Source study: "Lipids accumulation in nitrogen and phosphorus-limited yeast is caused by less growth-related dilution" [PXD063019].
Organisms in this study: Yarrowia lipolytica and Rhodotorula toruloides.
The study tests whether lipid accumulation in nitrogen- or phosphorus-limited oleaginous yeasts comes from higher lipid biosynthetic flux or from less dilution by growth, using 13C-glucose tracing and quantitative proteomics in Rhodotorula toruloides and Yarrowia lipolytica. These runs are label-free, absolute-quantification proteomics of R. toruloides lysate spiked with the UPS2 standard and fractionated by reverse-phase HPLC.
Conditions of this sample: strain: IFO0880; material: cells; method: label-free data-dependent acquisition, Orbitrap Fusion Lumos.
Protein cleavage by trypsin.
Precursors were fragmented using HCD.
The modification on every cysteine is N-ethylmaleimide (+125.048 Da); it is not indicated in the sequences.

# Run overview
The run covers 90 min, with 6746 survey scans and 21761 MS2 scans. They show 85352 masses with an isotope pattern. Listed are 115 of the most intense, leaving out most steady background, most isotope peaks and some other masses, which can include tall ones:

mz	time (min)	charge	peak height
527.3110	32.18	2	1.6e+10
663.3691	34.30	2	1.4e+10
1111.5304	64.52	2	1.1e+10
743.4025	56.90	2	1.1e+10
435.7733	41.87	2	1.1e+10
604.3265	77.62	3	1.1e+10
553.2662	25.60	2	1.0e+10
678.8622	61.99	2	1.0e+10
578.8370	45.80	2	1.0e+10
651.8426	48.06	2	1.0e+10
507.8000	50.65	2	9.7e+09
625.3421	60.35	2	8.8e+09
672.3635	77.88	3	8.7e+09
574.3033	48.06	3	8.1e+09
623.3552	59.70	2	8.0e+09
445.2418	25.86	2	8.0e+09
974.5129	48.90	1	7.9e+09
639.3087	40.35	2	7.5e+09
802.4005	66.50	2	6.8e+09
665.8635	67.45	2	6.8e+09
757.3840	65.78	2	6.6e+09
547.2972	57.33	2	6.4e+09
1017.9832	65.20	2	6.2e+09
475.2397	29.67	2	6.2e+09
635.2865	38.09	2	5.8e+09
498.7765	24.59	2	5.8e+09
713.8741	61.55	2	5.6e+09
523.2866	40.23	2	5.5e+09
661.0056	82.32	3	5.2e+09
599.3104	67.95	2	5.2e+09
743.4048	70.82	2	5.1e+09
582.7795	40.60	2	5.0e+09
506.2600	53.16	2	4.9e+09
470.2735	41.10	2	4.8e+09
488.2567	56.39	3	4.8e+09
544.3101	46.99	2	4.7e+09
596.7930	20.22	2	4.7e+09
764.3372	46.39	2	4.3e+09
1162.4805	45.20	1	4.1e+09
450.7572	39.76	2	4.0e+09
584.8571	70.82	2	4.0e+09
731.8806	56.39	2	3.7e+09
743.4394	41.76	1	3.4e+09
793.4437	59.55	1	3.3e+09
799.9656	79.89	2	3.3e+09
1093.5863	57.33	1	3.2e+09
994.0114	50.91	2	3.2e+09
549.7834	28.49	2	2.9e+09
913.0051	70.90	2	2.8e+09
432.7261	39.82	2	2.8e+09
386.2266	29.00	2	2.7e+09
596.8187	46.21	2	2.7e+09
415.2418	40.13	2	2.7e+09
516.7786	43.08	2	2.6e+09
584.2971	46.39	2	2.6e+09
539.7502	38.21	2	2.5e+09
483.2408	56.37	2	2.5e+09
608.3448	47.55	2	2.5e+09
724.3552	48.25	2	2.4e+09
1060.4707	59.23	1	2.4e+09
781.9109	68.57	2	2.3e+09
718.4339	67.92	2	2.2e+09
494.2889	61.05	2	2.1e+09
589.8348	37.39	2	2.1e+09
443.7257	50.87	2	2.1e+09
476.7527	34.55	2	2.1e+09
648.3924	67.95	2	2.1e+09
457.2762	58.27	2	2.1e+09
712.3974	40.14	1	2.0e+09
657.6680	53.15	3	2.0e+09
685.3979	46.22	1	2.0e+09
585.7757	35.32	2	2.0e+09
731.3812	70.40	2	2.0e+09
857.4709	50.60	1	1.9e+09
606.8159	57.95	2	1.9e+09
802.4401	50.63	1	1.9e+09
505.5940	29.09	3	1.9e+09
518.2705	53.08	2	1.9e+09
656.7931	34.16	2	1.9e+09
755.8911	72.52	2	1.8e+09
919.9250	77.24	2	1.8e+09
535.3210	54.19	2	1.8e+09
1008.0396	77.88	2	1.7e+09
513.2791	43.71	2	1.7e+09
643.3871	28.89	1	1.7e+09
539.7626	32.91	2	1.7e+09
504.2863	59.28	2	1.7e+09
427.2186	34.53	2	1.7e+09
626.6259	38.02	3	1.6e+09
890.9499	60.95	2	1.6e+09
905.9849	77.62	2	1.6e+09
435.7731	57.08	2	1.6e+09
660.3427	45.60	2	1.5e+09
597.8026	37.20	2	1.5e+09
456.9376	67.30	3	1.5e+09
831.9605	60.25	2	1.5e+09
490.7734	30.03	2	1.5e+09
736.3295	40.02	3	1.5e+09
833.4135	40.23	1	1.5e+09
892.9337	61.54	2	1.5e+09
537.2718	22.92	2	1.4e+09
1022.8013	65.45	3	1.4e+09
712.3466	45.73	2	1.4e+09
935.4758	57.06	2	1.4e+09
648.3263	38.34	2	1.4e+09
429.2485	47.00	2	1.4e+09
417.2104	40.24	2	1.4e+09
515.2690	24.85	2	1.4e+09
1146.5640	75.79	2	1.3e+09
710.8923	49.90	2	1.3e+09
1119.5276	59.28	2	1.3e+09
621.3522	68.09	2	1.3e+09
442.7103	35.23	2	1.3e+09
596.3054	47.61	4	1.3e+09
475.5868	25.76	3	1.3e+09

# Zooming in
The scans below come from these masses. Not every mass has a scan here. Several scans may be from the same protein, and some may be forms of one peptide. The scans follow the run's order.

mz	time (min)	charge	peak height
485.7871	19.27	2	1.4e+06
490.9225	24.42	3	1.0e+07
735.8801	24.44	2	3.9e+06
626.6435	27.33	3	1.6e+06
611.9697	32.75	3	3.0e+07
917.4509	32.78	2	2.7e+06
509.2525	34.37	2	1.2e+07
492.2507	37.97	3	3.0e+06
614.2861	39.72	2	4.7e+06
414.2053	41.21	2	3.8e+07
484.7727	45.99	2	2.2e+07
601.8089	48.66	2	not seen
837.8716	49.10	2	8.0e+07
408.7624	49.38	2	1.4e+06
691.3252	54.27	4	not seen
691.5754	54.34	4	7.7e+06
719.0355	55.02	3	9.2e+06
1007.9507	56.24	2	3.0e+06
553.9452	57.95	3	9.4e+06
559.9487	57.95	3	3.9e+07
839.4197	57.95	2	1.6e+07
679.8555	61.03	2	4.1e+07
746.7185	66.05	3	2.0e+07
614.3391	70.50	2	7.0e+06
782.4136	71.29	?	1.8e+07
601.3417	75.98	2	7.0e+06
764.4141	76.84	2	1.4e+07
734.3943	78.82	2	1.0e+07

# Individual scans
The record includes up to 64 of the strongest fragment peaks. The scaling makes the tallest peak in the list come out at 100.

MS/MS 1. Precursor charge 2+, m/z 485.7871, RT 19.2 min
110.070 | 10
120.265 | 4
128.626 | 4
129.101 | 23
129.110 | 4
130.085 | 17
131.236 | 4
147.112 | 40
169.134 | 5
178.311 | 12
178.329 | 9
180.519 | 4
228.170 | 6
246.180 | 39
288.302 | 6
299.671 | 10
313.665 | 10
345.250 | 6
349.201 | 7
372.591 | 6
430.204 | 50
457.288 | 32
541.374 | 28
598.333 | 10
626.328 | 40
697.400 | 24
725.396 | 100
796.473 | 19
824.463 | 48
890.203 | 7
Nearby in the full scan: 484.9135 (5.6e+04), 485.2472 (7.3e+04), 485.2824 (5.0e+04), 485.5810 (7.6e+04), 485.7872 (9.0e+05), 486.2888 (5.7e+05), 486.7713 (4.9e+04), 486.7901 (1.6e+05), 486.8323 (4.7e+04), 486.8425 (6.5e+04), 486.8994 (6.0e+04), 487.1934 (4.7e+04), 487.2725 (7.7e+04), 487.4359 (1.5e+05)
Best hit: ASRDPVVVK
Certainty: 98%
Alternatives: none close
Source protein: Uncharacterized protein (FGENESH: predicted gene_11.320, A0A0K3CLZ3)
Peak identities: {"129.101": "y(1)-H2O", "130.085": "y(1)-NH3", "147.112": "y(1)", "228.170": "y(2)-H2O", "246.180": "y(2)", "313.665": "b(6) 2+", "345.250": "y(3)", "430.204": "b(4)", "541.374": "y(5)", "598.333": "a(6)", "626.328": "b(6)", "697.400": "a(7)", "725.396": "b(7)", "796.473": "a(8)", "824.463": "b(8)"}

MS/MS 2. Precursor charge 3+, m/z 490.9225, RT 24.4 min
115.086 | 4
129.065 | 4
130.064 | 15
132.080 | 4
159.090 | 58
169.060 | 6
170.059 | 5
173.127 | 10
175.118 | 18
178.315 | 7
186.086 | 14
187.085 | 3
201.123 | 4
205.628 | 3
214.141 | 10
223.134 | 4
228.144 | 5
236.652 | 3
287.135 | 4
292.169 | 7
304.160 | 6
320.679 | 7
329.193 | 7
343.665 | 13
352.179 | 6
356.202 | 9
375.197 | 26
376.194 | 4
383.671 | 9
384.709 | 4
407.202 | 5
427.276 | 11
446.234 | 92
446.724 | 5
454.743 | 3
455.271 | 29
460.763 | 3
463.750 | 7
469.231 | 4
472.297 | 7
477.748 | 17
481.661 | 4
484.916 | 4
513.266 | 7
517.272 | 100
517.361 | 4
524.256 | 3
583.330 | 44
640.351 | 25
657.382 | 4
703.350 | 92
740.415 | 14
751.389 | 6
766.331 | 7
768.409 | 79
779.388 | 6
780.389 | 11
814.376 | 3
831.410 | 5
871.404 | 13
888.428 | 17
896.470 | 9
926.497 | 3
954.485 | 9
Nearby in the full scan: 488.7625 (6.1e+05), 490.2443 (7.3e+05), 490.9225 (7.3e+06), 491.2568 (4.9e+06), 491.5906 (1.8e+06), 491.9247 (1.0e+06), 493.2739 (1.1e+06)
Best hit: ARQVQGQWAAAER
Certainty: 99%
Alternatives: none close
Source protein: BRO domain-containing protein 1 (FGENESH: predicted gene_11.201, A0A0K3CJJ8)
Peak identities: {"159.090": "imm W", "175.118": "y(1)", "186.086": "QG internal", "228.144": "b(2)", "287.135": "y(2)-NH3", "292.169": "b(5) 2+", "304.160": "y(2)", "320.679": "b(6) 2+", "343.665": "y(6)-NH3 2+", "352.179": "y(6) 2+", "356.202": "b(3)", "375.197": "y(3)", "376.194": "b(7)-NH3 2+", "384.709": "b(7) 2+", "407.202": "y(7)-H2O 2+", "427.276": "a(4)", "446.234": "y(4)", "455.271": "b(4)", "469.231": "b(8)-NH3 2+", "477.748": "b(8) 2+", "484.916": "precursor-H2O 3+", "513.266": "b(9) 2+", "517.272": "y(5)", "583.330": "b(5)", "640.351": "b(6)", "703.350": "y(6)", "740.415": "a(7)", "751.389": "b(7)-NH3", "768.409": "b(7)", "814.376": "y(7)-NH3", "831.410": "y(7)", "871.404": "y(8)-NH3", "888.428": "y(8)", "926.497": "a(8)", "954.485": "b(8)"}

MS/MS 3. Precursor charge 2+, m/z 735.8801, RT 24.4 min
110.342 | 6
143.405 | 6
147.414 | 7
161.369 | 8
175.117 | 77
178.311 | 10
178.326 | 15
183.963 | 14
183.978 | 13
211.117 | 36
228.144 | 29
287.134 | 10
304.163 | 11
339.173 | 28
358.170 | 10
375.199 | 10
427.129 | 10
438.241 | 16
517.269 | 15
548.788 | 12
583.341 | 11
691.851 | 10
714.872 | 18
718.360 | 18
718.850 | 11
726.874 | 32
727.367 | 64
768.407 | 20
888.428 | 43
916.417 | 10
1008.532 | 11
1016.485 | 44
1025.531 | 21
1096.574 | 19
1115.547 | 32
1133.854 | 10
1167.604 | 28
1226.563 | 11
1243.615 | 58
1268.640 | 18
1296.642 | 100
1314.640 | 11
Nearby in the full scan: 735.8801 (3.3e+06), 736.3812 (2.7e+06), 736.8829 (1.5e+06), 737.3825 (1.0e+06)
The same neutral mass as scan 2, at another charge and at about the same time. Recurring here: that scan's b(2), b(5), b(7), y(1), y(2), y(3), y(5) and y(8).
Best hit: ARQVQGQWAAAER
Certainty: 99%
Alternatives: none close
Source protein: BRO domain-containing protein 1 (FGENESH: predicted gene_11.201, A0A0K3CJJ8)
Peak identities: {"175.117": "y(1)", "211.117": "b(2)-NH3", "228.144": "b(2)", "287.134": "y(2)-NH3", "304.163": "y(2)", "339.173": "b(3)-NH3", "358.170": "y(3)-NH3", "375.199": "y(3)", "438.241": "b(4)-NH3", "517.269": "y(5)", "548.788": "b(10) 2+", "583.341": "b(5)", "691.851": "y(12)-NH3 2+", "726.874": "precursor-H2O 2+", "727.367": "precursor-NH3 2+", "768.407": "b(7)", "888.428": "y(8)", "1016.485": "y(9)", "1025.531": "b(9)", "1096.574": "b(10)", "1115.547": "y(10)", "1167.604": "b(11)", "1243.615": "y(11)", "1268.640": "a(12)", "1296.642": "b(12)"}

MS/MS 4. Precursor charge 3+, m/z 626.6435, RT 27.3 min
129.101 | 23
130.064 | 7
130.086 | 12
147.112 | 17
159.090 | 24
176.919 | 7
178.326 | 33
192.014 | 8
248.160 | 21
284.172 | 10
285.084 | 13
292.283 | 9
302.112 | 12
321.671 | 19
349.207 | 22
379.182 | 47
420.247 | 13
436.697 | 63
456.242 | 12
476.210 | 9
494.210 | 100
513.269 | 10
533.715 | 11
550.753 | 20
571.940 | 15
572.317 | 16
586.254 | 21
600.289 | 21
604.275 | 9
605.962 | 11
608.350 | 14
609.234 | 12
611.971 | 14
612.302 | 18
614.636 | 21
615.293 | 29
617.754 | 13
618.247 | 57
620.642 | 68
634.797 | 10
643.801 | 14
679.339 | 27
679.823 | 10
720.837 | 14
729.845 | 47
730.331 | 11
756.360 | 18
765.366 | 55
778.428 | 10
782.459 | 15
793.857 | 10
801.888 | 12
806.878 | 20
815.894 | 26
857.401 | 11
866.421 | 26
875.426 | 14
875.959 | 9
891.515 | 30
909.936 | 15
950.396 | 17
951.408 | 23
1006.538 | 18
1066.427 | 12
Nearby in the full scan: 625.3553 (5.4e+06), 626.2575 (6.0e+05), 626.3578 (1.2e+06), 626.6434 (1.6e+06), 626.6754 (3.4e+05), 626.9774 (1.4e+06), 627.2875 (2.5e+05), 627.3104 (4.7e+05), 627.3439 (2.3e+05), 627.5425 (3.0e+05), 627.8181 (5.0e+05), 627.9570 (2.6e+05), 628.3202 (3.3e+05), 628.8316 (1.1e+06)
Best hit: RAREEDDDLVSATATTK
Certainty: 99%
Alternatives: none close
Source protein: U3 small nucleolar RNA-associated protein 4 (FGENESH: predicted gene_1.695, A0A0K3C5A3)
Peak identities: {"129.101": "y(1)-H2O", "130.086": "y(1)-NH3", "147.112": "y(1)", "248.160": "y(2)", "321.671": "b(5) 2+", "349.207": "y(3)", "379.182": "b(6) 2+", "420.247": "y(4)", "436.697": "b(7) 2+", "494.210": "b(8) 2+", "550.753": "b(9) 2+", "600.289": "b(10) 2+", "620.642": "precursor-H2O 3+", "634.797": "b(11)-H2O 2+", "643.801": "b(11) 2+", "720.837": "b(13)-H2O 2+", "729.845": "b(13) 2+", "756.360": "b(14)-H2O 2+", "765.366": "b(14) 2+", "778.428": "y(8)", "806.878": "b(15)-H2O 2+", "815.894": "b(15) 2+", "857.401": "b(16)-H2O 2+", "866.421": "b(16) 2+", "891.515": "y(9)", "1006.538": "y(10)"}

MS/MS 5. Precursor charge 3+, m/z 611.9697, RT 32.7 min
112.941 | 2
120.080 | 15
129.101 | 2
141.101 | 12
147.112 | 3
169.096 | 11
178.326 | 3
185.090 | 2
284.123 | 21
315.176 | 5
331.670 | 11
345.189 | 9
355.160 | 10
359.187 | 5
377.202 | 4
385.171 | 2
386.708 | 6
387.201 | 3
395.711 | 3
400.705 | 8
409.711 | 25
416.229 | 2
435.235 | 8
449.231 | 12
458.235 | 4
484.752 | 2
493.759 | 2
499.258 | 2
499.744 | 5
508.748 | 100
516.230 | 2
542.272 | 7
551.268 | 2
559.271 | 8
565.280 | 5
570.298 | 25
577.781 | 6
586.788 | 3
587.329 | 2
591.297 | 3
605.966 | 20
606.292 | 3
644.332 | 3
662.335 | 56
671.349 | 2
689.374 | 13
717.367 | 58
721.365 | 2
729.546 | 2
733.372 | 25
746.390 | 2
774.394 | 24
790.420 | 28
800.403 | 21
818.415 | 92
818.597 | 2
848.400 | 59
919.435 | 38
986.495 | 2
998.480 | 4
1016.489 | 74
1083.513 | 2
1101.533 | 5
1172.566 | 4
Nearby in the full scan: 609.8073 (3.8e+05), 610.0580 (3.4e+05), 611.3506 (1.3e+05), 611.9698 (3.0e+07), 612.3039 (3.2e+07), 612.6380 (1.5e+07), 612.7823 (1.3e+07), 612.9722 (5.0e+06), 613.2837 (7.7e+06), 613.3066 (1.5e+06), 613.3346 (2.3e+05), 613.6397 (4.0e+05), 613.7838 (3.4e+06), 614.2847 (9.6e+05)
Best hit: SARPSAFTPADAPSTTEK
Certainty: 99%
Alternatives: none close
Source protein: Uncharacterized protein (FGENESH: predicted gene_11.320, A0A0K3CLZ3)
Peak identities: {"120.080": "imm F", "129.101": "y(1)-H2O", "141.101": "PA-CO internal", "147.112": "y(1)", "169.096": "PA internal", "185.090": "PS internal", "284.123": "PAD internal", "315.176": "b(3)", "331.670": "y(6) 2+", "355.160": "PADA internal", "359.187": "b(7) 2+", "377.202": "y(3)", "385.171": "TPAD internal", "400.705": "b(8)-H2O 2+", "409.711": "b(8) 2+", "449.231": "b(9)-H2O 2+", "458.235": "b(9) 2+", "484.752": "b(10)-H2O 2+", "493.759": "b(10) 2+", "499.258": "b(5)", "499.744": "y(10)-H2O 2+", "508.748": "y(10) 2+", "516.230": "PSTTE internal", "551.268": "b(11) 2+", "559.271": "y(11) 2+", "565.280": "y(5)", "570.298": "b(6)", "577.781": "b(12)-H2O 2+", "586.788": "b(12) 2+", "605.966": "precursor-H2O 3+", "606.292": "precursor-NH3 3+", "662.335": "y(6)", "689.374": "a(7)", "717.367": "b(7)", "733.372": "y(7)", "790.420": "a(8)", "800.403": "b(8)-H2O", "818.415": "b(8)", "848.400": "y(8)", "919.435": "y(9)", "986.495": "b(10)", "998.480": "y(10)-H2O", "1016.489": "y(10)", "1083.513": "b(11)-H2O", "1101.533": "b(11)", "1172.566": "b(12)"}

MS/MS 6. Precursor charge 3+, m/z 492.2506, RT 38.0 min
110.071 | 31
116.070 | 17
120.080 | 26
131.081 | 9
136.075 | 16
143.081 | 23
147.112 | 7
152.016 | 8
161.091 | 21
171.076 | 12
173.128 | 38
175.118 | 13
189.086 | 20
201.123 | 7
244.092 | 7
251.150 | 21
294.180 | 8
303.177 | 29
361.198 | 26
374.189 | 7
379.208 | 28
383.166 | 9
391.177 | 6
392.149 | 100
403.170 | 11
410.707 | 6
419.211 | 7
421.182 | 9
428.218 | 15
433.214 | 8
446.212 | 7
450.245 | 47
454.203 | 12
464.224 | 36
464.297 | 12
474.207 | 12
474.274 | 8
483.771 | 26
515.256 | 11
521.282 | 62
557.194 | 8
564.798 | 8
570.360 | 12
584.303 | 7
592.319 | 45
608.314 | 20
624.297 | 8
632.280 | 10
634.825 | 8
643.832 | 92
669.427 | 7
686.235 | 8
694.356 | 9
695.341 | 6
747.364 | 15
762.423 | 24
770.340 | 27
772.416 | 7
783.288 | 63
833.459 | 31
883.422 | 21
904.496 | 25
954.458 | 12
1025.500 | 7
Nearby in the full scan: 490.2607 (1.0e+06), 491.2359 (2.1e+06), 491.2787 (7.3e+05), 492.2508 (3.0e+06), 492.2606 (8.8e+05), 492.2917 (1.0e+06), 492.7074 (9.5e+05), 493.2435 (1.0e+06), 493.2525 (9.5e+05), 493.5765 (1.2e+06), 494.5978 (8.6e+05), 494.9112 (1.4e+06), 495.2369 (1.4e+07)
Best hit: STASSHAAGLAAFGAR
Certainty: 99%
Alternatives: none close
Source protein: BY PROTMAP: gi|472586999|gb|EMS24498.1| mitogen-activated protein kinase kinase kinase kinase 4-like protein [Rhodosporidium toruloides NP11] gi|647394816|emb|CDR36050.1| RHTO0S01e13080g1_1 [Rhodos... (FGENESH: predicted gene_2.325, A0A0K3C9V9)
Peak identities: {"110.071": "imm H", "120.080": "imm F", "143.081": "AA internal", "161.091": "a(2)", "171.076": "b(2)-H2O", "175.118": "y(1)", "189.086": "b(2)", "303.177": "y(3)", "383.166": "ASSH internal", "433.214": "y(4)-NH3", "450.245": "y(4)", "521.282": "y(5)", "564.798": "y(12) 2+", "592.319": "y(6)", "608.314": "y(13) 2+", "634.825": "y(14)-H2O 2+", "643.832": "y(14) 2+", "694.356": "y(15) 2+", "762.423": "y(8)", "770.340": "b(9)", "833.459": "y(9)", "883.422": "b(10)", "904.496": "y(10)", "954.458": "b(11)", "1025.500": "b(12)"}

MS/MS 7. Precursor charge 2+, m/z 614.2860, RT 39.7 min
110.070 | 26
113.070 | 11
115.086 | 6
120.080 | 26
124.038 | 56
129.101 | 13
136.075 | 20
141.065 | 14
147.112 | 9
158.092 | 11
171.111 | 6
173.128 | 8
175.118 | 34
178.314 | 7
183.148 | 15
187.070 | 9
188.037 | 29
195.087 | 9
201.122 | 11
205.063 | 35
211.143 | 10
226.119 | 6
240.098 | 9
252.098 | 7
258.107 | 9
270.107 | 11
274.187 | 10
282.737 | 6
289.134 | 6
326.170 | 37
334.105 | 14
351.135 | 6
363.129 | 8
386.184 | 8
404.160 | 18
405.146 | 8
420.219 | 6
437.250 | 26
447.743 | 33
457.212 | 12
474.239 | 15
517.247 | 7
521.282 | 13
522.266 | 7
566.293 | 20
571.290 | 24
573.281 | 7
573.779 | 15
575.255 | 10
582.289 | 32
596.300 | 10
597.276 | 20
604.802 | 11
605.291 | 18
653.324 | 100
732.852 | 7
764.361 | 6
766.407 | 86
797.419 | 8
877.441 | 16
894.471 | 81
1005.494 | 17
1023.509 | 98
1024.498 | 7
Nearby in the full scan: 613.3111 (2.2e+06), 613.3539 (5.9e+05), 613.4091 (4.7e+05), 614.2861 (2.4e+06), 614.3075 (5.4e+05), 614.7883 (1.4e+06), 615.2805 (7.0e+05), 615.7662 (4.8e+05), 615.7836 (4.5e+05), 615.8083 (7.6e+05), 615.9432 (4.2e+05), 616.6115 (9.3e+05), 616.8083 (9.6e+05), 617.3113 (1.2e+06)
Best hit: GM[Oxidation]EQLSEYVR
Certainty: 99%
Alternatives: none close
Source protein: Replication factor C subunit 4 (RHTO0S_08e02564g, A0A061B0W2)
Peak identities: {"136.075": "imm Y", "141.065": "b(2)-CH4SO", "158.092": "y(1)-NH3", "173.128": "LS-CO internal", "175.118": "y(1)", "201.122": "LS internal", "205.063": "b(2)", "240.098": "EQ-H2O internal", "258.107": "EQ internal", "270.107": "b(3)-CH4SO", "274.187": "y(2)", "334.105": "b(3)", "405.146": "M[Oxidation]EQ internal", "420.219": "y(3)-NH3", "437.250": "y(3)", "447.743": "y(7) 2+", "566.293": "y(4)", "575.255": "b(5)", "582.289": "precursor-CH4SO 2+", "605.291": "precursor-H2O 2+", "653.324": "y(5)", "766.407": "y(6)", "877.441": "y(7)-NH3", "894.471": "y(7)", "1005.494": "y(8)-H2O", "1023.509": "y(8)"}

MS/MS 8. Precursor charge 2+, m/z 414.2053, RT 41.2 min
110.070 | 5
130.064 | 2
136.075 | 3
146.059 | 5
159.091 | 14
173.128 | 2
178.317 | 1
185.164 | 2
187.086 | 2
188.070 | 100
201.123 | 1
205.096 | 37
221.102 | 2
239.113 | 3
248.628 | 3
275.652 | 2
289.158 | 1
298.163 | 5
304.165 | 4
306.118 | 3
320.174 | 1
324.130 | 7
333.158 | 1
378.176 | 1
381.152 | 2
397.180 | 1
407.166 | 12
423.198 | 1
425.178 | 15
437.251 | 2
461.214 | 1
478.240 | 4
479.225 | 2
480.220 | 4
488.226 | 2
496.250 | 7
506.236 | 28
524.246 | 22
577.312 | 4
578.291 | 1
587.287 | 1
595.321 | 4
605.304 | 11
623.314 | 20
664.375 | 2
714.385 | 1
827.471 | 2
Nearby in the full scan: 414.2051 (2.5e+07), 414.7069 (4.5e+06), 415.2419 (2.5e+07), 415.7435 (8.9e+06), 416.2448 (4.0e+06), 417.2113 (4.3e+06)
Best hit: GEHTVVW
Certainty: 95%
Alternatives: none close
Source protein: U3 small nucleolar RNA-associated protein 4 (FGENESH: predicted gene_1.695, A0A0K3C5A3)
Peak identities: {"110.070": "imm H", "159.091": "imm W", "173.128": "TV-CO internal", "187.086": "y(1)-H2O", "201.123": "TV internal", "205.096": "y(1)", "221.102": "HT-H2O internal", "239.113": "HT internal", "304.165": "y(2)", "306.118": "b(3)-H2O", "324.130": "b(3)", "397.180": "a(4)", "407.166": "b(4)-H2O", "425.178": "b(4)", "437.251": "HTVV internal", "496.250": "a(5)", "506.236": "b(5)-H2O", "524.246": "b(5)", "595.321": "a(6)", "605.304": "b(6)-H2O", "623.314": "b(6)"}

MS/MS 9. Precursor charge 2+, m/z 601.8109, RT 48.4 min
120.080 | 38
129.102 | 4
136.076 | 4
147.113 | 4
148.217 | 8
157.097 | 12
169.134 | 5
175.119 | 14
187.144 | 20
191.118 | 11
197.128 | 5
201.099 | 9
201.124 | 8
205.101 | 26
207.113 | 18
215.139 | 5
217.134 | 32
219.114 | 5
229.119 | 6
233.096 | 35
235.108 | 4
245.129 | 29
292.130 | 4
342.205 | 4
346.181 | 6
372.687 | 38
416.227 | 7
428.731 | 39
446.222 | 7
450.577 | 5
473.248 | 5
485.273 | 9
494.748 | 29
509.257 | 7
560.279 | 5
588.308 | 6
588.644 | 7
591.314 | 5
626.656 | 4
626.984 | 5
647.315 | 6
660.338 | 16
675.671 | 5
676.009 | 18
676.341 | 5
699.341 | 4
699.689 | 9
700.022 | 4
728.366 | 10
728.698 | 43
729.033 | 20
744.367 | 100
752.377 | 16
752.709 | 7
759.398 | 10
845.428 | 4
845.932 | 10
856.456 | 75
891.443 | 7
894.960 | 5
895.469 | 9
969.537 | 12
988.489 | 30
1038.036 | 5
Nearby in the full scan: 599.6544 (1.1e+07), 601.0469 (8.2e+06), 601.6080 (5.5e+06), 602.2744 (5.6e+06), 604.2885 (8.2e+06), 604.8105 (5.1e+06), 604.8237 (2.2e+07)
Best hit: TLPFPSSPSNR
Certainty: 99%
Alternatives: none close
Source protein: BY PROTMAP: gi|472586133|gb|EMS23661.1| methyltransferase type 11 [Rhodosporidium toruloides NP11] gi|647397783|emb|CDR41041.1| RHTO0S05e11078g1_1 [Rhodosporidium toruloides] (FGENESH: predicted gene_12.320, A0A0K3CKY1)
Peak identities: {"120.080": "imm F", "175.119": "y(1)", "187.144": "a(2)", "197.128": "b(2)-H2O", "215.139": "b(2)", "372.687": "y(7) 2+", "446.222": "y(8) 2+", "473.248": "y(4)", "494.748": "y(9) 2+", "560.279": "y(5)", "647.315": "y(6)", "744.367": "y(7)", "891.443": "y(8)", "988.489": "y(9)"}

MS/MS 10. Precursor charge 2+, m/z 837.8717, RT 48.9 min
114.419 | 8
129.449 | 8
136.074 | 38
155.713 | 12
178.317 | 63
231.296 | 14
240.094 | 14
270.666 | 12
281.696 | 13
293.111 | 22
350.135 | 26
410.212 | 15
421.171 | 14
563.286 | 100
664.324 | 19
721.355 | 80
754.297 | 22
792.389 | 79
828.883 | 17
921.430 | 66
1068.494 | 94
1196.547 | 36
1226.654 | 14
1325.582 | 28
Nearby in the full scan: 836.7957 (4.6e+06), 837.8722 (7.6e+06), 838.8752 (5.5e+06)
Best hit: DAYEQFEAGTPQYR
Certainty: 99%
Alternatives: none close
Source protein: BY PROTMAP: gi|472586133|gb|EMS23661.1| methyltransferase type 11 [Rhodosporidium toruloides NP11] gi|647397783|emb|CDR41041.1| RHTO0S05e11078g1_1 [Rhodosporidium toruloides] (FGENESH: predicted gene_12.320, A0A0K3CKY1)
Peak identities: {"136.074": "imm Y", "293.111": "YE internal", "350.135": "b(3)", "563.286": "y(4)", "664.324": "y(5)", "721.355": "y(6)", "754.297": "b(6)", "792.389": "y(7)", "921.430": "y(8)", "1068.494": "y(9)", "1196.547": "y(10)", "1325.582": "y(11)"}

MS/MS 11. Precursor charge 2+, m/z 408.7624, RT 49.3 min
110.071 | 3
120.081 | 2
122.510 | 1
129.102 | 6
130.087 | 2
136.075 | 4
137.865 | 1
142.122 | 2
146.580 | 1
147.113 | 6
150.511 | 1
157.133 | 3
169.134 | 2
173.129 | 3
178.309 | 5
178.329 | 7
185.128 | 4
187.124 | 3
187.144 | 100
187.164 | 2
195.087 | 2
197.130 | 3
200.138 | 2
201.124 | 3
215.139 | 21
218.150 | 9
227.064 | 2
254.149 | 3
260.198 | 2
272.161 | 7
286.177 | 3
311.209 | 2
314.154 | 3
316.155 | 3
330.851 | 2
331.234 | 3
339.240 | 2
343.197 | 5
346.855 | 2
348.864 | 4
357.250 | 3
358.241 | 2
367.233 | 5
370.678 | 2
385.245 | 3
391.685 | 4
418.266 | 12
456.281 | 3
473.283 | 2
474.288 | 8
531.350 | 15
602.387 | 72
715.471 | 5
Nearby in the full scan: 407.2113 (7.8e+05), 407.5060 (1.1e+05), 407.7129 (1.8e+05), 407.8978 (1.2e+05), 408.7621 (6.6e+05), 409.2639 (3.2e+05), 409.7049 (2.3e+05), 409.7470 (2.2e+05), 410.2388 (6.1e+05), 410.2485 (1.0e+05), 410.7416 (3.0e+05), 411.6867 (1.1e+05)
Best hit: TLAISLAK
Certainty: 99%
Alternatives: none close
Source protein: Vacuolar membrane protein (Rt10032_c18g6037, A0A511KNS4)
Peak identities: {"129.102": "y(1)-H2O", "130.087": "y(1)-NH3", "147.113": "y(1)", "157.133": "LA-CO internal", "185.128": "LA internal", "187.144": "a(2)", "197.130": "b(2)-H2O", "200.138": "y(2)-H2O", "201.124": "y(2)-NH3", "215.139": "b(2)", "218.150": "y(2)", "254.149": "AIS-H2O internal", "272.161": "AIS internal", "286.177": "b(3)", "331.234": "y(3)", "358.241": "y(7) 2+", "385.245": "LAIS internal", "418.266": "y(4)", "531.350": "y(5)", "602.387": "y(6)", "715.471": "y(7)"}

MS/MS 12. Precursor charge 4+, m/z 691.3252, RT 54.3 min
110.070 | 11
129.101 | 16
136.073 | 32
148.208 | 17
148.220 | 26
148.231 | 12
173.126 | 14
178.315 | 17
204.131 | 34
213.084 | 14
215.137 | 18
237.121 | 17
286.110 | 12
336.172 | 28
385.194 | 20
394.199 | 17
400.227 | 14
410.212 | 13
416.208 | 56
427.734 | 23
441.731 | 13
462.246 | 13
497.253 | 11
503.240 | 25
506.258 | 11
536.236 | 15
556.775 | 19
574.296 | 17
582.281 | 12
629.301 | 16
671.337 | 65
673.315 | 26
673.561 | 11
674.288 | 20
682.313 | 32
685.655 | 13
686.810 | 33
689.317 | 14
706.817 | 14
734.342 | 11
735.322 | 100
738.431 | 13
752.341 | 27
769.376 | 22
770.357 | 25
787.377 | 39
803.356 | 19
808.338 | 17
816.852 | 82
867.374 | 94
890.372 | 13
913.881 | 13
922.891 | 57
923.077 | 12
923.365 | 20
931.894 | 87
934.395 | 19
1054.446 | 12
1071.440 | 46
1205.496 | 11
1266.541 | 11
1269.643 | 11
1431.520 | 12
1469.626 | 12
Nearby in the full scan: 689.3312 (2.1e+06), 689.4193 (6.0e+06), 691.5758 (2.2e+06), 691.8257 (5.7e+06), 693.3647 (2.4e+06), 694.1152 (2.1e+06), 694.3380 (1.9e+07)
Best hit: QGSKPTSTIETYGNNIHMNWSPDGK
Certainty: 99%
Alternatives: none close
Source protein: WD40-repeat-containing domain protein (AAT19DRAFT_13176, A0A2T0ADT8)
Peak identities: {"110.070": "imm H", "129.101": "y(1)-H2O", "136.073": "imm Y", "204.131": "y(2)", "213.084": "PD internal", "215.137": "TI internal", "286.110": "GNN internal", "385.194": "b(8)-H2O 2+", "394.199": "b(8) 2+", "416.208": "y(4)", "441.731": "b(9)-H2O 2+", "503.240": "y(5)", "506.258": "b(10)-H2O 2+", "536.236": "y(9) 2+", "556.775": "b(11)-H2O 2+", "582.281": "b(6)-NH3", "629.301": "PTSTIE internal", "686.810": "precursor-H2O 4+", "689.317": "y(6)", "706.817": "y(12) 2+", "735.322": "y(13) 2+", "769.376": "b(8)-H2O", "770.357": "b(8)-NH3", "787.377": "b(8)", "803.356": "y(7)", "808.338": "y(14)-NH3 2+", "816.852": "y(14) 2+", "867.374": "y(15) 2+", "922.891": "y(16)-H2O 2+", "931.894": "y(16) 2+", "934.395": "y(8)", "1071.440": "y(9)", "1469.626": "y(13)"}

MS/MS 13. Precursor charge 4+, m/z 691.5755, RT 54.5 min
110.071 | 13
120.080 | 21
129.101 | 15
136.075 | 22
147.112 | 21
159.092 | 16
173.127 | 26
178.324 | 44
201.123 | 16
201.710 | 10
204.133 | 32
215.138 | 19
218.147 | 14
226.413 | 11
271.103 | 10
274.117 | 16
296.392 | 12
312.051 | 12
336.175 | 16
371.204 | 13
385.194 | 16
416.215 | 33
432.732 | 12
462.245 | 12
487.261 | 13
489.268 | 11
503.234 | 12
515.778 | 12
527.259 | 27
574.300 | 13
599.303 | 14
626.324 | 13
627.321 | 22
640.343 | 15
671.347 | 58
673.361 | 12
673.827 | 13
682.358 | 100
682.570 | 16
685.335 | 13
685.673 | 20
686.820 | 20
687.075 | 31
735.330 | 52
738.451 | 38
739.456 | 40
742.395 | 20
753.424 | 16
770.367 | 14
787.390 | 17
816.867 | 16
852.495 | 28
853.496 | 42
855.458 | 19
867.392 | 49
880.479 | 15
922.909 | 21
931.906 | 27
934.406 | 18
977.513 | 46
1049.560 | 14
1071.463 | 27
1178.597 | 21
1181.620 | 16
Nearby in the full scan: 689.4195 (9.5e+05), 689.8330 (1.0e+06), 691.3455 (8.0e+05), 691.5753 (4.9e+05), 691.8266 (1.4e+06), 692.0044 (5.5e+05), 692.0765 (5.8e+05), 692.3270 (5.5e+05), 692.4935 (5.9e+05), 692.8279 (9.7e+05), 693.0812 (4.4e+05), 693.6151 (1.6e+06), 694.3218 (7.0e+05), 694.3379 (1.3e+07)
Best hit: QGSKPTSTIETYGNNIHMNWSPDGK isolated at M+1
Certainty: 90%
Alternatives: none close
Source protein: WD40-repeat-containing domain protein (AAT19DRAFT_13176, A0A2T0ADT8)
Peak identities: {"110.071": "imm H", "129.101": "y(1)-H2O", "136.075": "imm Y", "147.112": "y(1)", "159.092": "imm W", "204.133": "y(2)", "385.194": "b(8)-H2O 2+", "416.215": "y(4)", "686.820": "precursor-H2O 4+", "687.075": "precursor-H2O 4+ isotope", "735.330": "y(13) 2+", "770.367": "b(8)-NH3", "787.390": "b(8)", "816.867": "y(14) 2+", "867.392": "y(15) 2+", "922.909": "y(16)-H2O 2+", "931.906": "y(16) 2+", "934.406": "y(8)", "1071.463": "y(9)"}

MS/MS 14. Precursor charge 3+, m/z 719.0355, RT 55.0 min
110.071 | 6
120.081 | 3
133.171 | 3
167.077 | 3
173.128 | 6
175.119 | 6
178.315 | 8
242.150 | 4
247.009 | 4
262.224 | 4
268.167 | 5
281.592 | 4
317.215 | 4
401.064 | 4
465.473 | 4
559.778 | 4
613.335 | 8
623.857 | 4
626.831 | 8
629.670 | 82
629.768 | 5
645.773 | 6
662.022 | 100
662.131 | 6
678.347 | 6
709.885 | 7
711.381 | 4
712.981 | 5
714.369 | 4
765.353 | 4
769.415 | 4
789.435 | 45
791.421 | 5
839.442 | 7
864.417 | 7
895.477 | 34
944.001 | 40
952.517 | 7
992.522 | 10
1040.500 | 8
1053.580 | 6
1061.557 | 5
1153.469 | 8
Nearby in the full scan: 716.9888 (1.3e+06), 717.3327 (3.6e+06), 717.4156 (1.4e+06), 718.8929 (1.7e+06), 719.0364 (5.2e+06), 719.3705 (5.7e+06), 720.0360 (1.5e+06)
Best hit: GNPPPDPAIVSSTRPMLYSR
Certainty: 90%
Alternatives: none close
Source protein: Uncharacterized protein (FGENESH: predicted gene_3.182, A0A0K3CBF9)
Peak identities: {"175.119": "y(1)", "629.670": "y(17) 3+", "662.022": "y(18) 3+", "789.435": "y(14) 2+", "895.477": "y(16) 2+", "944.001": "y(17) 2+", "992.522": "y(18) 2+"}

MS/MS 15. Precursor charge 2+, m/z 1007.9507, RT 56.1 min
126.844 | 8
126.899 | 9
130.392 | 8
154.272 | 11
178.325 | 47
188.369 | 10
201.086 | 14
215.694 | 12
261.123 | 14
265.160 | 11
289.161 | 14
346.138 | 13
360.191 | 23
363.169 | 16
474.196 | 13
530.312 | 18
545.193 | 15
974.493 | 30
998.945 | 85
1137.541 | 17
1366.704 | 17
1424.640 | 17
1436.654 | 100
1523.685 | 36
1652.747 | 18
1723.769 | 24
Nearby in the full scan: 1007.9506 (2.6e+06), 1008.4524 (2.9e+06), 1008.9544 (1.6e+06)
Best hit: QYAESPDSYSDELGALNR
Certainty: 90%
Alternatives: none close
Source protein: BRO domain-containing protein 1 (FGENESH: predicted gene_11.201, A0A0K3CJJ8)
Peak identities: {"201.086": "AE internal", "289.161": "y(2)", "346.138": "b(3)-NH3", "363.169": "b(3)", "474.196": "b(4)-H2O", "530.312": "y(5)", "974.493": "y(9)", "998.945": "precursor-H2O 2+", "1137.541": "y(10)", "1436.654": "y(13)", "1523.685": "y(14)", "1652.747": "y(15)", "1723.769": "y(16)"}

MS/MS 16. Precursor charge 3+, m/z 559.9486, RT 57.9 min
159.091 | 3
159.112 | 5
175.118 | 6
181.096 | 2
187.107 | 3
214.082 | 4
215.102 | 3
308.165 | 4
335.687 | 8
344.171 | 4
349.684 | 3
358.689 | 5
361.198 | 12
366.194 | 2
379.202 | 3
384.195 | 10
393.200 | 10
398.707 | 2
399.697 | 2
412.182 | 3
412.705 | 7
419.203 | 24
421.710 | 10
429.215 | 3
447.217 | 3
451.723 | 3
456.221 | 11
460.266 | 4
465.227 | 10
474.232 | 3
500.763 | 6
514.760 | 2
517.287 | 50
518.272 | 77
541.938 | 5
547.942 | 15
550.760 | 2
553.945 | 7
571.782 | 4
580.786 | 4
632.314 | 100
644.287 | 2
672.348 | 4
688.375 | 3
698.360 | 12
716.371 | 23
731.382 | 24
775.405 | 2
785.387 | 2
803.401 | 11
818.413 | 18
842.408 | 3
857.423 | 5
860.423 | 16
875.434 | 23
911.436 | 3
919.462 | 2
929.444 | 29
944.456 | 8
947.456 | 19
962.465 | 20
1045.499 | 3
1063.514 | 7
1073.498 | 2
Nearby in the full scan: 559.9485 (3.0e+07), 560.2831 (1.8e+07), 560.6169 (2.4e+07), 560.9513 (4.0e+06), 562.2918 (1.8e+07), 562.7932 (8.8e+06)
Best hit: RFDVPTSGSVDGVWR
Certainty: 99%
Alternatives: none close
Source protein: U3 small nucleolar RNA-associated protein 4 (FGENESH: predicted gene_1.695, A0A0K3C5A3)
Peak identities: {"159.091": "imm W", "159.112": "SV-CO internal", "175.118": "y(1)", "187.107": "SV internal", "215.102": "DV internal", "308.165": "b(5) 2+", "344.171": "y(2)-NH3", "349.684": "b(6)-H2O 2+", "358.689": "b(6) 2+", "361.198": "y(2)", "366.194": "y(6) 2+", "393.200": "b(7)-H2O 2+", "419.203": "b(3)", "421.710": "b(8)-H2O 2+", "429.215": "y(8)-H2O 2+", "460.266": "y(3)", "465.227": "b(9)-H2O 2+", "474.232": "b(9) 2+", "514.760": "b(10)-H2O 2+", "517.287": "y(4)", "518.272": "b(4)", "553.945": "precursor-H2O 3+", "571.782": "y(11)-H2O 2+", "580.786": "y(11) 2+", "632.314": "y(5)", "688.375": "a(6)", "698.360": "b(6)-H2O", "716.371": "b(6)", "731.382": "y(6)", "775.405": "a(7)", "785.387": "b(7)-H2O", "803.401": "b(7)", "818.413": "y(7)", "842.408": "b(8)-H2O", "857.423": "y(8)-H2O", "860.423": "b(8)", "875.434": "y(8)", "919.462": "a(9)", "929.444": "b(9)-H2O", "944.456": "y(9)-H2O", "947.456": "b(9)", "962.465": "y(9)", "1045.499": "y(10)-H2O", "1063.514": "y(10)"}

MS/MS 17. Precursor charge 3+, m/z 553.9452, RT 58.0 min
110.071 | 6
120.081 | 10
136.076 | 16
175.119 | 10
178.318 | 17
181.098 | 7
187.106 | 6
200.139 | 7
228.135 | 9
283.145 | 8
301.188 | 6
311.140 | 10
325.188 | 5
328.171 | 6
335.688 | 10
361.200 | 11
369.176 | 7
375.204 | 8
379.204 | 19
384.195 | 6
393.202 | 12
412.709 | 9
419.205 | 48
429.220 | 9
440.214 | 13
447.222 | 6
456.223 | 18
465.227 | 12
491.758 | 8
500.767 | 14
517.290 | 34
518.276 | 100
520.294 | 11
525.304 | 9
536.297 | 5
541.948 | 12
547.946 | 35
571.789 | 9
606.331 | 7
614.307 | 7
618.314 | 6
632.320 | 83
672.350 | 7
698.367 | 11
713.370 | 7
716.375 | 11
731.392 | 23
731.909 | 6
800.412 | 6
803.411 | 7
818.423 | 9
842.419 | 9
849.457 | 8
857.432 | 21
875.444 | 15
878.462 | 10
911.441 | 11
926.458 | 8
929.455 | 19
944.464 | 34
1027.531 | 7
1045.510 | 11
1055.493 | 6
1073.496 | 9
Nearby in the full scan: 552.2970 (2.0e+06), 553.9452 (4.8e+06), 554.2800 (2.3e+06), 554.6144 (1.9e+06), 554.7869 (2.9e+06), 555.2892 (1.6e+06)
Against scan 16, the neutral mass is about 18.01 Da lighter. The peaks in common include that scan's b(6), y(1), y(2), y(4), y(5), y(6), y(7) and y(8). Shifted by that mass, divided by the ion's charge: that scan's b(8) to 842.419, b(9) to 929.455, b(9) 2+ to 465.227, y(9) to 944.464, y(10) to 1045.510.
Best hit: RFDVPTS[Dehydrated]GSVDGVWR
Certainty: 50%
Alternatives: RFDVPTSGS[Dehydrated]VDGVWR, 35%
The fragments leave the site open.
Source protein: U3 small nucleolar RNA-associated protein 4 (FGENESH: predicted gene_1.695, A0A0K3C5A3)
Peak identities, assuming the first: {"120.081": "imm F", "175.119": "y(1)", "361.200": "y(2)", "384.195": "b(7)-H2O 2+", "393.202": "b(7) 2+", "412.709": "b(8)-H2O 2+", "419.205": "b(3)", "429.220": "y(8)-H2O 2+", "456.223": "b(9)-H2O 2+", "465.227": "b(9) 2+", "517.290": "y(4)", "518.276": "b(4)", "547.946": "precursor-H2O 3+", "571.789": "y(11) 2+", "614.307": "y(5)-H2O", "632.320": "y(5)", "698.367": "b(6)-H2O", "713.370": "y(6)-H2O", "716.375": "b(6)", "731.392": "y(6)", "800.412": "y(7)-H2O", "818.423": "y(7)", "842.419": "b(8)", "857.432": "y(8)-H2O", "875.444": "y(8)", "911.441": "b(9)-H2O", "926.458": "y(9)-H2O", "929.455": "b(9)", "944.464": "y(9)", "1045.510": "y(10)"}

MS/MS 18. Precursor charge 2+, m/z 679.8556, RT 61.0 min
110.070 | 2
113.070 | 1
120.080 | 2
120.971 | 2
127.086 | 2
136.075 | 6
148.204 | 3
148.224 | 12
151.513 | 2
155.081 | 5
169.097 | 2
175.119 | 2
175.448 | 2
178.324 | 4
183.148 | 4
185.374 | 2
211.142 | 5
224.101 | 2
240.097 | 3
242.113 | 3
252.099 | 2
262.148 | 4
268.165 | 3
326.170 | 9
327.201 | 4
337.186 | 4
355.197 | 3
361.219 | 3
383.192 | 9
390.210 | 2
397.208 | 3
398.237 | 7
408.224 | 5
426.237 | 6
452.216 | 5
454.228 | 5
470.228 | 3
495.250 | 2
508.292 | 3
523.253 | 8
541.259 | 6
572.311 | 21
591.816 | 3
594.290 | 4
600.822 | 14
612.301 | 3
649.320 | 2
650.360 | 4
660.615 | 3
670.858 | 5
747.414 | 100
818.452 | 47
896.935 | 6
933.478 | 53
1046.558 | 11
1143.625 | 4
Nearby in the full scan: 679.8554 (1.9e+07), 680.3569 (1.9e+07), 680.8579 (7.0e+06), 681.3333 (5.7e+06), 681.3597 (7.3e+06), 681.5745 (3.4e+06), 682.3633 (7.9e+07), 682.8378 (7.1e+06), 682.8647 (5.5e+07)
Best hit: ASGPLDAPAAFVSR
Certainty: 99%
Alternatives: none close
Source protein: rRNA methyltransferase 2, mitochondrial (RHTO0S_06e09956g, A0A061B385)
Peak identities: {"120.080": "imm F", "127.086": "GP-CO internal", "155.081": "GP internal", "169.097": "AP internal", "175.119": "y(1)", "183.148": "PL-CO internal", "211.142": "PL internal", "224.101": "SGP-H2O internal", "242.113": "SGP internal", "262.148": "y(2)", "268.165": "GPL internal", "326.170": "PLD internal", "355.197": "SGPL internal", "361.219": "y(3)", "383.192": "GPLD internal", "397.208": "PLDA internal", "398.237": "a(5)", "408.224": "b(5)-H2O", "426.237": "b(5)", "508.292": "y(4)", "523.253": "b(6)-H2O", "541.259": "b(6)", "572.311": "y(11) 2+", "591.816": "y(12)-H2O 2+", "594.290": "b(7)-H2O", "600.822": "y(12) 2+", "612.301": "b(7)", "650.360": "y(6)", "670.858": "precursor-H2O 2+", "747.414": "y(7)", "818.452": "y(8)", "933.478": "y(9)", "1046.558": "y(10)", "1143.625": "y(11)"}

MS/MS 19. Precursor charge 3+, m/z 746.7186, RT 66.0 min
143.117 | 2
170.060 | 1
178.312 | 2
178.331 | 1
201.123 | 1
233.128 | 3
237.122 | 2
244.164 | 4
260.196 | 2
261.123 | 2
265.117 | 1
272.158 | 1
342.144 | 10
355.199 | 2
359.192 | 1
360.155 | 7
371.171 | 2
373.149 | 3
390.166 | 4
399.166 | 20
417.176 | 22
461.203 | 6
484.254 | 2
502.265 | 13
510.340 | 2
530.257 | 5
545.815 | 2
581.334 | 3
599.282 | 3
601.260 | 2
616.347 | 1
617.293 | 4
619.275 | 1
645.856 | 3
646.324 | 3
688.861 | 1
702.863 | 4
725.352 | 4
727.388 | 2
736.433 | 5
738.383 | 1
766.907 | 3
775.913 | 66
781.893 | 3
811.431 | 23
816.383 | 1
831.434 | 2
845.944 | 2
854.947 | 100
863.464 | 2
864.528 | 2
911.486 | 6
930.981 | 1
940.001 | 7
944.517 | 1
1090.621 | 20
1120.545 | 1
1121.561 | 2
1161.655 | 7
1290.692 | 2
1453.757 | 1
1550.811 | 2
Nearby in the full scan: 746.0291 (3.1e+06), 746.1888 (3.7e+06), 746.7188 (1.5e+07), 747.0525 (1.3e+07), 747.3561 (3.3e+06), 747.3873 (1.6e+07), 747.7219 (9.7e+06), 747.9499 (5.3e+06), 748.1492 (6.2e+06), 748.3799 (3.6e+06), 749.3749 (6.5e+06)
Best hit: [Glu->pyro-Glu]-EFTGISAPYEAPEKPELHIK
Certainty: 70%
Alternatives: none close
Source protein: Adenylyl-sulfate kinase (Rt10032_c06g2814, A0A511KEK0), if the peptide is right
Peak identities: {"201.123": "IS internal", "233.128": "PY-CO internal", "260.196": "y(2)", "261.123": "PY internal", "272.158": "TGI internal", "342.144": "b(3)-H2O", "355.199": "PEK internal", "359.192": "TGIS internal", "360.155": "b(3)", "390.166": "PYE internal", "399.166": "b(4)-H2O", "417.176": "b(4)", "461.203": "APYE internal", "502.265": "a(5)", "510.340": "y(4)", "530.257": "b(5)", "545.815": "y(9) 2+", "581.334": "y(10) 2+", "599.282": "b(6)-H2O", "617.293": "b(6)", "645.856": "y(11) 2+", "727.388": "y(12) 2+", "736.433": "y(6)", "766.907": "y(13)-H2O 2+", "775.913": "y(13) 2+", "811.431": "y(14) 2+", "845.944": "y(15)-H2O 2+", "854.947": "y(15) 2+", "864.528": "y(7)", "911.486": "y(16) 2+", "940.001": "y(17) 2+", "1090.621": "y(9)", "1161.655": "y(10)", "1290.692": "y(11)", "1453.757": "y(12)", "1550.811": "y(13)"}

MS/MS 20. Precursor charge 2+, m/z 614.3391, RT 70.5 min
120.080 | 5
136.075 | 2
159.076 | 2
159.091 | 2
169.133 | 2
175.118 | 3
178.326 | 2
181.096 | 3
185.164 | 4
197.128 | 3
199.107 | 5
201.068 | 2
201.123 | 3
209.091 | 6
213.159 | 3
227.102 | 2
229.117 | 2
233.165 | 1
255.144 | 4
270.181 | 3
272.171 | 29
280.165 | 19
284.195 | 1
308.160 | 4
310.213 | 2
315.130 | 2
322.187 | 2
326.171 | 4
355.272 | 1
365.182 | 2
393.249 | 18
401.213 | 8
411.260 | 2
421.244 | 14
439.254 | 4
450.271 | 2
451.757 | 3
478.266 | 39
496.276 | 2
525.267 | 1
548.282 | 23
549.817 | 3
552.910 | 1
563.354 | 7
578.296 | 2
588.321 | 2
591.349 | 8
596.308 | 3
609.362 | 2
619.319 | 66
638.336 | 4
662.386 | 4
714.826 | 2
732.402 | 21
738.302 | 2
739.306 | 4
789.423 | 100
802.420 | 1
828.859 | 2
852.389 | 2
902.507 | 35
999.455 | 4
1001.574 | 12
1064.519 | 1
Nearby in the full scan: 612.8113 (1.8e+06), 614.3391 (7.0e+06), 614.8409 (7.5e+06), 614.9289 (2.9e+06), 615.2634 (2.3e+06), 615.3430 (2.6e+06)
Best hit: EPVLGIAFEPR
Certainty: 99%
Alternatives: none close
Source protein: U3 small nucleolar RNA-associated protein 4 (FGENESH: predicted gene_1.695, A0A0K3C5A3)
Peak identities: {"120.080": "imm F", "169.133": "PV-CO internal", "175.118": "y(1)", "185.164": "VL-CO internal", "197.128": "PV internal", "199.107": "a(2)", "209.091": "b(2)-H2O", "213.159": "VL internal", "227.102": "b(2)", "255.144": "y(2)-NH3", "270.181": "VLG internal", "272.171": "y(2)", "284.195": "LGI internal", "308.160": "b(3)-H2O", "310.213": "PVL internal", "326.171": "b(3)", "401.213": "y(3)", "411.260": "a(4)", "421.244": "b(4)-H2O", "439.254": "b(4)", "451.757": "y(8) 2+", "478.266": "b(5)-H2O", "496.276": "b(5)", "548.282": "y(4)", "549.817": "y(10) 2+", "591.349": "b(6)-H2O", "609.362": "b(6)", "619.319": "y(5)", "662.386": "b(7)-H2O", "732.402": "y(6)", "789.423": "y(7)", "902.507": "y(8)", "1001.574": "y(9)"}

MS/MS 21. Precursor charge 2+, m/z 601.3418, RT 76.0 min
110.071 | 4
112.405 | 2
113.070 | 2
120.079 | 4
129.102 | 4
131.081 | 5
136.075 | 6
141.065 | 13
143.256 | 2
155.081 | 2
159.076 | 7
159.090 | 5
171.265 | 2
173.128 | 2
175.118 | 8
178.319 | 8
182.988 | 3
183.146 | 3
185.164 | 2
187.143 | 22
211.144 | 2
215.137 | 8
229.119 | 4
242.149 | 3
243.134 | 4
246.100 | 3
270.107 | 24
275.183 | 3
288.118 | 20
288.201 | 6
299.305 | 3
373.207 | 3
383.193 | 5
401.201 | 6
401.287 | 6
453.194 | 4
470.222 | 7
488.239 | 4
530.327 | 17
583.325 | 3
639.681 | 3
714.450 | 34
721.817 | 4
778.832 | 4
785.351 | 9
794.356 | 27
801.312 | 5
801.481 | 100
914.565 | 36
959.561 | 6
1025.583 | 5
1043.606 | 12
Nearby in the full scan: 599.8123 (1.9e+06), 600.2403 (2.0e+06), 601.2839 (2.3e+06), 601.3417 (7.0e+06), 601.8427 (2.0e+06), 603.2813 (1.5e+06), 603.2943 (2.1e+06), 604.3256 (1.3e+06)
Best hit: GTELSLAEIIR
Certainty: 99%
Alternatives: none close
Source protein: BY PROTMAP: gi|472586999|gb|EMS24498.1| mitogen-activated protein kinase kinase kinase kinase 4-like protein [Rhodosporidium toruloides NP11] gi|647394816|emb|CDR36050.1| RHTO0S01e13080g1_1 [Rhodos... (FGENESH: predicted gene_2.325, A0A0K3C9V9)
Peak identities: {"131.081": "a(2)", "141.065": "b(2)-H2O", "159.076": "b(2)", "175.118": "y(1)", "215.137": "EL-CO internal", "243.134": "EL internal", "270.107": "b(3)-H2O", "288.118": "b(3)", "288.201": "y(2)", "373.207": "a(4)", "383.193": "b(4)-H2O", "401.201": "b(4)", "401.287": "y(3)", "470.222": "b(5)-H2O", "488.239": "b(5)", "530.327": "y(4)", "714.450": "y(6)", "801.481": "y(7)", "914.565": "y(8)", "1025.583": "y(9)-H2O", "1043.606": "y(9)"}

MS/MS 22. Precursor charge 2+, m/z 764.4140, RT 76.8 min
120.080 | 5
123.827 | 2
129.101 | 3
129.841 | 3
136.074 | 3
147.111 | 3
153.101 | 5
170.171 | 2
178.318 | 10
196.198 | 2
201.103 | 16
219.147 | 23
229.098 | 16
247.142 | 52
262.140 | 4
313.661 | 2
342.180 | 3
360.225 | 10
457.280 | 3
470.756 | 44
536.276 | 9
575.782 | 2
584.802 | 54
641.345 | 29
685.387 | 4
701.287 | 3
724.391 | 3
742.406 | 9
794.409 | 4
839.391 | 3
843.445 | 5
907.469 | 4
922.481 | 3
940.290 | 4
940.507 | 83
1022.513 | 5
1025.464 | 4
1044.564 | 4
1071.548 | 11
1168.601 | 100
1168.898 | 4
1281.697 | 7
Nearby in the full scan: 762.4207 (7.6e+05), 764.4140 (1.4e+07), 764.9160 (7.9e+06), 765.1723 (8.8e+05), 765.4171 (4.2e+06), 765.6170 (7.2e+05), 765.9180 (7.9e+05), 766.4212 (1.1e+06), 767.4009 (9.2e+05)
Best hit: VFLPMPTGPGGIVDK
Certainty: 99%
Alternatives: none close
Source protein: Uncharacterized protein (FGENESH: predicted gene_11.320, A0A0K3CLZ3)
Peak identities: {"120.080": "imm F", "129.101": "y(1)-H2O", "147.111": "y(1)", "201.103": "PM-CO internal", "219.147": "a(2)", "229.098": "PM internal", "247.142": "b(2)", "262.140": "y(2)", "360.225": "b(3)", "457.280": "b(4)", "470.756": "y(10) 2+", "536.276": "y(11) 2+", "584.802": "y(12) 2+", "641.345": "y(13) 2+", "724.391": "y(8)-H2O", "742.406": "y(8)", "843.445": "b(8)", "922.481": "b(9)-H2O", "940.507": "b(9)", "1071.548": "y(11)", "1168.601": "y(12)", "1281.697": "y(13)"}

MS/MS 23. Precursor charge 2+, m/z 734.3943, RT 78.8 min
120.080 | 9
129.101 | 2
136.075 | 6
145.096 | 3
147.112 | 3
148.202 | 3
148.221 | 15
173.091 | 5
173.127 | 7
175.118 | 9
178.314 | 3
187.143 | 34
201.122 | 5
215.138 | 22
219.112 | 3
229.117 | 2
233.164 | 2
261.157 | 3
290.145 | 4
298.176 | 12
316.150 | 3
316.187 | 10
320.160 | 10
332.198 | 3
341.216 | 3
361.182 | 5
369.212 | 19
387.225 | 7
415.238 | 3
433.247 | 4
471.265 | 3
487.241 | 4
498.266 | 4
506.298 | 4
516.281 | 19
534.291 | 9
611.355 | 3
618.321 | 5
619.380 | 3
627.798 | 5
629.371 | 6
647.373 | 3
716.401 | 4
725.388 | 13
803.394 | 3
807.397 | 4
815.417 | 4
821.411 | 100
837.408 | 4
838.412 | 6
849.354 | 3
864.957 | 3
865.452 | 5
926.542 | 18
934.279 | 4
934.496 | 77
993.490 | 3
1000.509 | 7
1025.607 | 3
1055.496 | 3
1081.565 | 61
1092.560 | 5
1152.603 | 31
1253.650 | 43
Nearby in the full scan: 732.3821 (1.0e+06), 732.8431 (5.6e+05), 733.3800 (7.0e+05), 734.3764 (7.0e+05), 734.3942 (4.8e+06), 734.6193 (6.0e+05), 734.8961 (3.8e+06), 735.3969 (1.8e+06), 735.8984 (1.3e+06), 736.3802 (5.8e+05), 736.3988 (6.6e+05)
Best hit: TLTAFISPYLADR
Certainty: 99%
Alternatives: none close
Source protein: Adenylyl-sulfate kinase (Rt10032_c06g2814, A0A511KEK0)
Peak identities: {"120.080": "imm F", "136.075": "imm Y", "145.096": "TA-CO internal", "173.091": "TA internal", "173.127": "IS-CO internal", "175.118": "y(1)", "187.143": "a(2)", "201.122": "IS internal", "215.138": "b(2)", "219.112": "AF internal", "233.164": "FI-CO internal", "261.157": "FI internal", "290.145": "y(2)", "298.176": "b(3)-H2O", "316.187": "b(3)", "320.160": "TAF internal", "332.198": "AFI internal", "361.182": "y(3)", "369.212": "b(4)-H2O", "387.225": "b(4)", "433.247": "LTAF internal", "506.298": "a(5)", "516.281": "b(5)-H2O", "534.291": "b(5)", "618.321": "y(11)-H2O 2+", "619.380": "a(6)", "647.373": "b(6)", "716.401": "b(7)-H2O", "725.388": "precursor-H2O 2+", "803.394": "y(7)-H2O", "821.411": "y(7)", "934.496": "y(8)", "1081.565": "y(9)", "1152.603": "y(10)", "1253.650": "y(11)"}

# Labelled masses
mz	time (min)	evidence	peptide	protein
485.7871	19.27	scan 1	ASRDPVVVK	Uncharacterized protein (A0A0K3CLZ3)
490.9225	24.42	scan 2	ARQVQGQWAAAER	BRO domain-containing protein 1 (A0A0K3CJJ8)
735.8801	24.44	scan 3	ARQVQGQWAAAER	BRO domain-containing protein 1 (A0A0K3CJJ8)
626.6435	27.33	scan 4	RAREEDDDLVSATATTK	U3 small nucleolar RNA-associated protein 4 (A0A0K3C5A3)
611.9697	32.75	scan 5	SARPSAFTPADAPSTTEK	Uncharacterized protein (A0A0K3CLZ3)
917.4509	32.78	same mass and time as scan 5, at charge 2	SARPSAFTPADAPSTTEK	Uncharacterized protein (A0A0K3CLZ3)
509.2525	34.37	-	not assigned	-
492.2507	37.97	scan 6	STASSHAAGLAAFGAR	BY PROTMAP: gi|472586999|gb|EMS24498.1| mitogen-activated protein kinase kinase kinase kinase 4-like protein [Rhodosporidium toruloides NP11] gi|647394816|emb|CDR36050.1| RHTO0S01e13080g1_1 [Rhodos... (A0A0K3C9V9)
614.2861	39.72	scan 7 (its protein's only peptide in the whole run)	GM[Oxidation]EQLSEYVR	Replication factor C subunit 4 (A0A061B0W2) (rests on one peptide)
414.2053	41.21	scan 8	GEHTVVW	U3 small nucleolar RNA-associated protein 4 (A0A0K3C5A3)
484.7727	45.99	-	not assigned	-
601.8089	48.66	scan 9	TLPFPSSPSNR	BY PROTMAP: gi|472586133|gb|EMS23661.1| methyltransferase type 11 [Rhodosporidium toruloides NP11] gi|647397783|emb|CDR41041.1| RHTO0S05e11078g1_1 [Rhodosporidium toruloides] (A0A0K3CKY1)
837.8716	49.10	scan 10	DAYEQFEAGTPQYR	BY PROTMAP: gi|472586133|gb|EMS23661.1| methyltransferase type 11 [Rhodosporidium toruloides NP11] gi|647397783|emb|CDR41041.1| RHTO0S05e11078g1_1 [Rhodosporidium toruloides] (A0A0K3CKY1)
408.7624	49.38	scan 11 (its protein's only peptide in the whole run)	TLAISLAK	Vacuolar membrane protein (A0A511KNS4) (rests on one peptide)
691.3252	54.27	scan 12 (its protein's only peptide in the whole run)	QGSKPTSTIETYGNNIHMNWSPDGK	WD40-repeat-containing domain protein (A0A2T0ADT8) (rests on one peptide)
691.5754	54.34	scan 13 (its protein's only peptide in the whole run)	QGSKPTSTIETYGNNIHMNWSPDGK isolated at M+1	WD40-repeat-containing domain protein (A0A2T0ADT8) (rests on one peptide)
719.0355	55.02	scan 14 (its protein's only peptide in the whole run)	GNPPPDPAIVSSTRPMLYSR	Uncharacterized protein (A0A0K3CBF9) (rests on one peptide)
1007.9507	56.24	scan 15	QYAESPDSYSDELGALNR	BRO domain-containing protein 1 (A0A0K3CJJ8)
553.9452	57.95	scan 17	RFDVPTS[Dehydrated]GSVDGVWR (site uncertain)	U3 small nucleolar RNA-associated protein 4 (A0A0K3C5A3)
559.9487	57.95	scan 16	RFDVPTSGSVDGVWR	U3 small nucleolar RNA-associated protein 4 (A0A0K3C5A3)
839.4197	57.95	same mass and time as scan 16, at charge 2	RFDVPTSGSVDGVWR	U3 small nucleolar RNA-associated protein 4 (A0A0K3C5A3)
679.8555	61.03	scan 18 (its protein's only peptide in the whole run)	ASGPLDAPAAFVSR	rRNA methyltransferase 2, mitochondrial (A0A061B385) (rests on one peptide)
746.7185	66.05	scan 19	[Glu->pyro-Glu]-EFTGISAPYEAPEKPELHIK (uncertain)	Adenylyl-sulfate kinase (A0A511KEK0), if the peptide is right
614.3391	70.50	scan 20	EPVLGIAFEPR	U3 small nucleolar RNA-associated protein 4 (A0A0K3C5A3)
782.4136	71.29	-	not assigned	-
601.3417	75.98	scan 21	GTELSLAEIIR	BY PROTMAP: gi|472586999|gb|EMS24498.1| mitogen-activated protein kinase kinase kinase kinase 4-like protein [Rhodosporidium toruloides NP11] gi|647394816|emb|CDR36050.1| RHTO0S01e13080g1_1 [Rhodos... (A0A0K3C9V9)
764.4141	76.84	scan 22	VFLPMPTGPGGIVDK	Uncharacterized protein (A0A0K3CLZ3)
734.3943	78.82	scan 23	TLTAFISPYLADR	Adenylyl-sulfate kinase (A0A511KEK0)

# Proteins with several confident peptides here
- Scans 1, 5 and 22: 3 peptides of Uncharacterized protein (FGENESH: predicted gene_11.320, A0A0K3CLZ3). These scans cover residues 177-194, 307-321 and 820-828 of its 995 residues.
- Scans 2, 3 and 15: 2 peptides of BRO domain-containing protein 1 (FGENESH: predicted gene_11.201, A0A0K3CJJ8). These scans cover residues 31-48 and 683-695 of its 965 residues.
- Scans 4, 8, 16, 17 and 20: 4 peptides of U3 small nucleolar RNA-associated protein 4 (FGENESH: predicted gene_1.695, A0A0K3C5A3). These scans cover residues 302-316, 328-334, 860-870 and 955-971 of its 1025 residues.
- Scans 6 and 21: 2 peptides of BY PROTMAP: gi|472586999|gb|EMS24498.1| mitogen-activated protein kinase kinase kinase kinase 4-like protein [Rhodosporidium toruloides NP11] gi|647394816|emb|CDR36050.1| RHTO0S01e13080g1_1 [Rhodos... (FGENESH: predicted gene_2.325, A0A0K3C9V9). These scans cover residues 825-840 and 973-983 of its 1570 residues.
- Scans 9 and 10: 2 peptides of BY PROTMAP: gi|472586133|gb|EMS23661.1| methyltransferase type 11 [Rhodosporidium toruloides NP11] gi|647397783|emb|CDR41041.1| RHTO0S05e11078g1_1 [Rhodosporidium toruloides] (FGENESH: predicted gene_12.320, A0A0K3CKY1). These scans cover residues 53-63 and 200-213 of its 308 residues.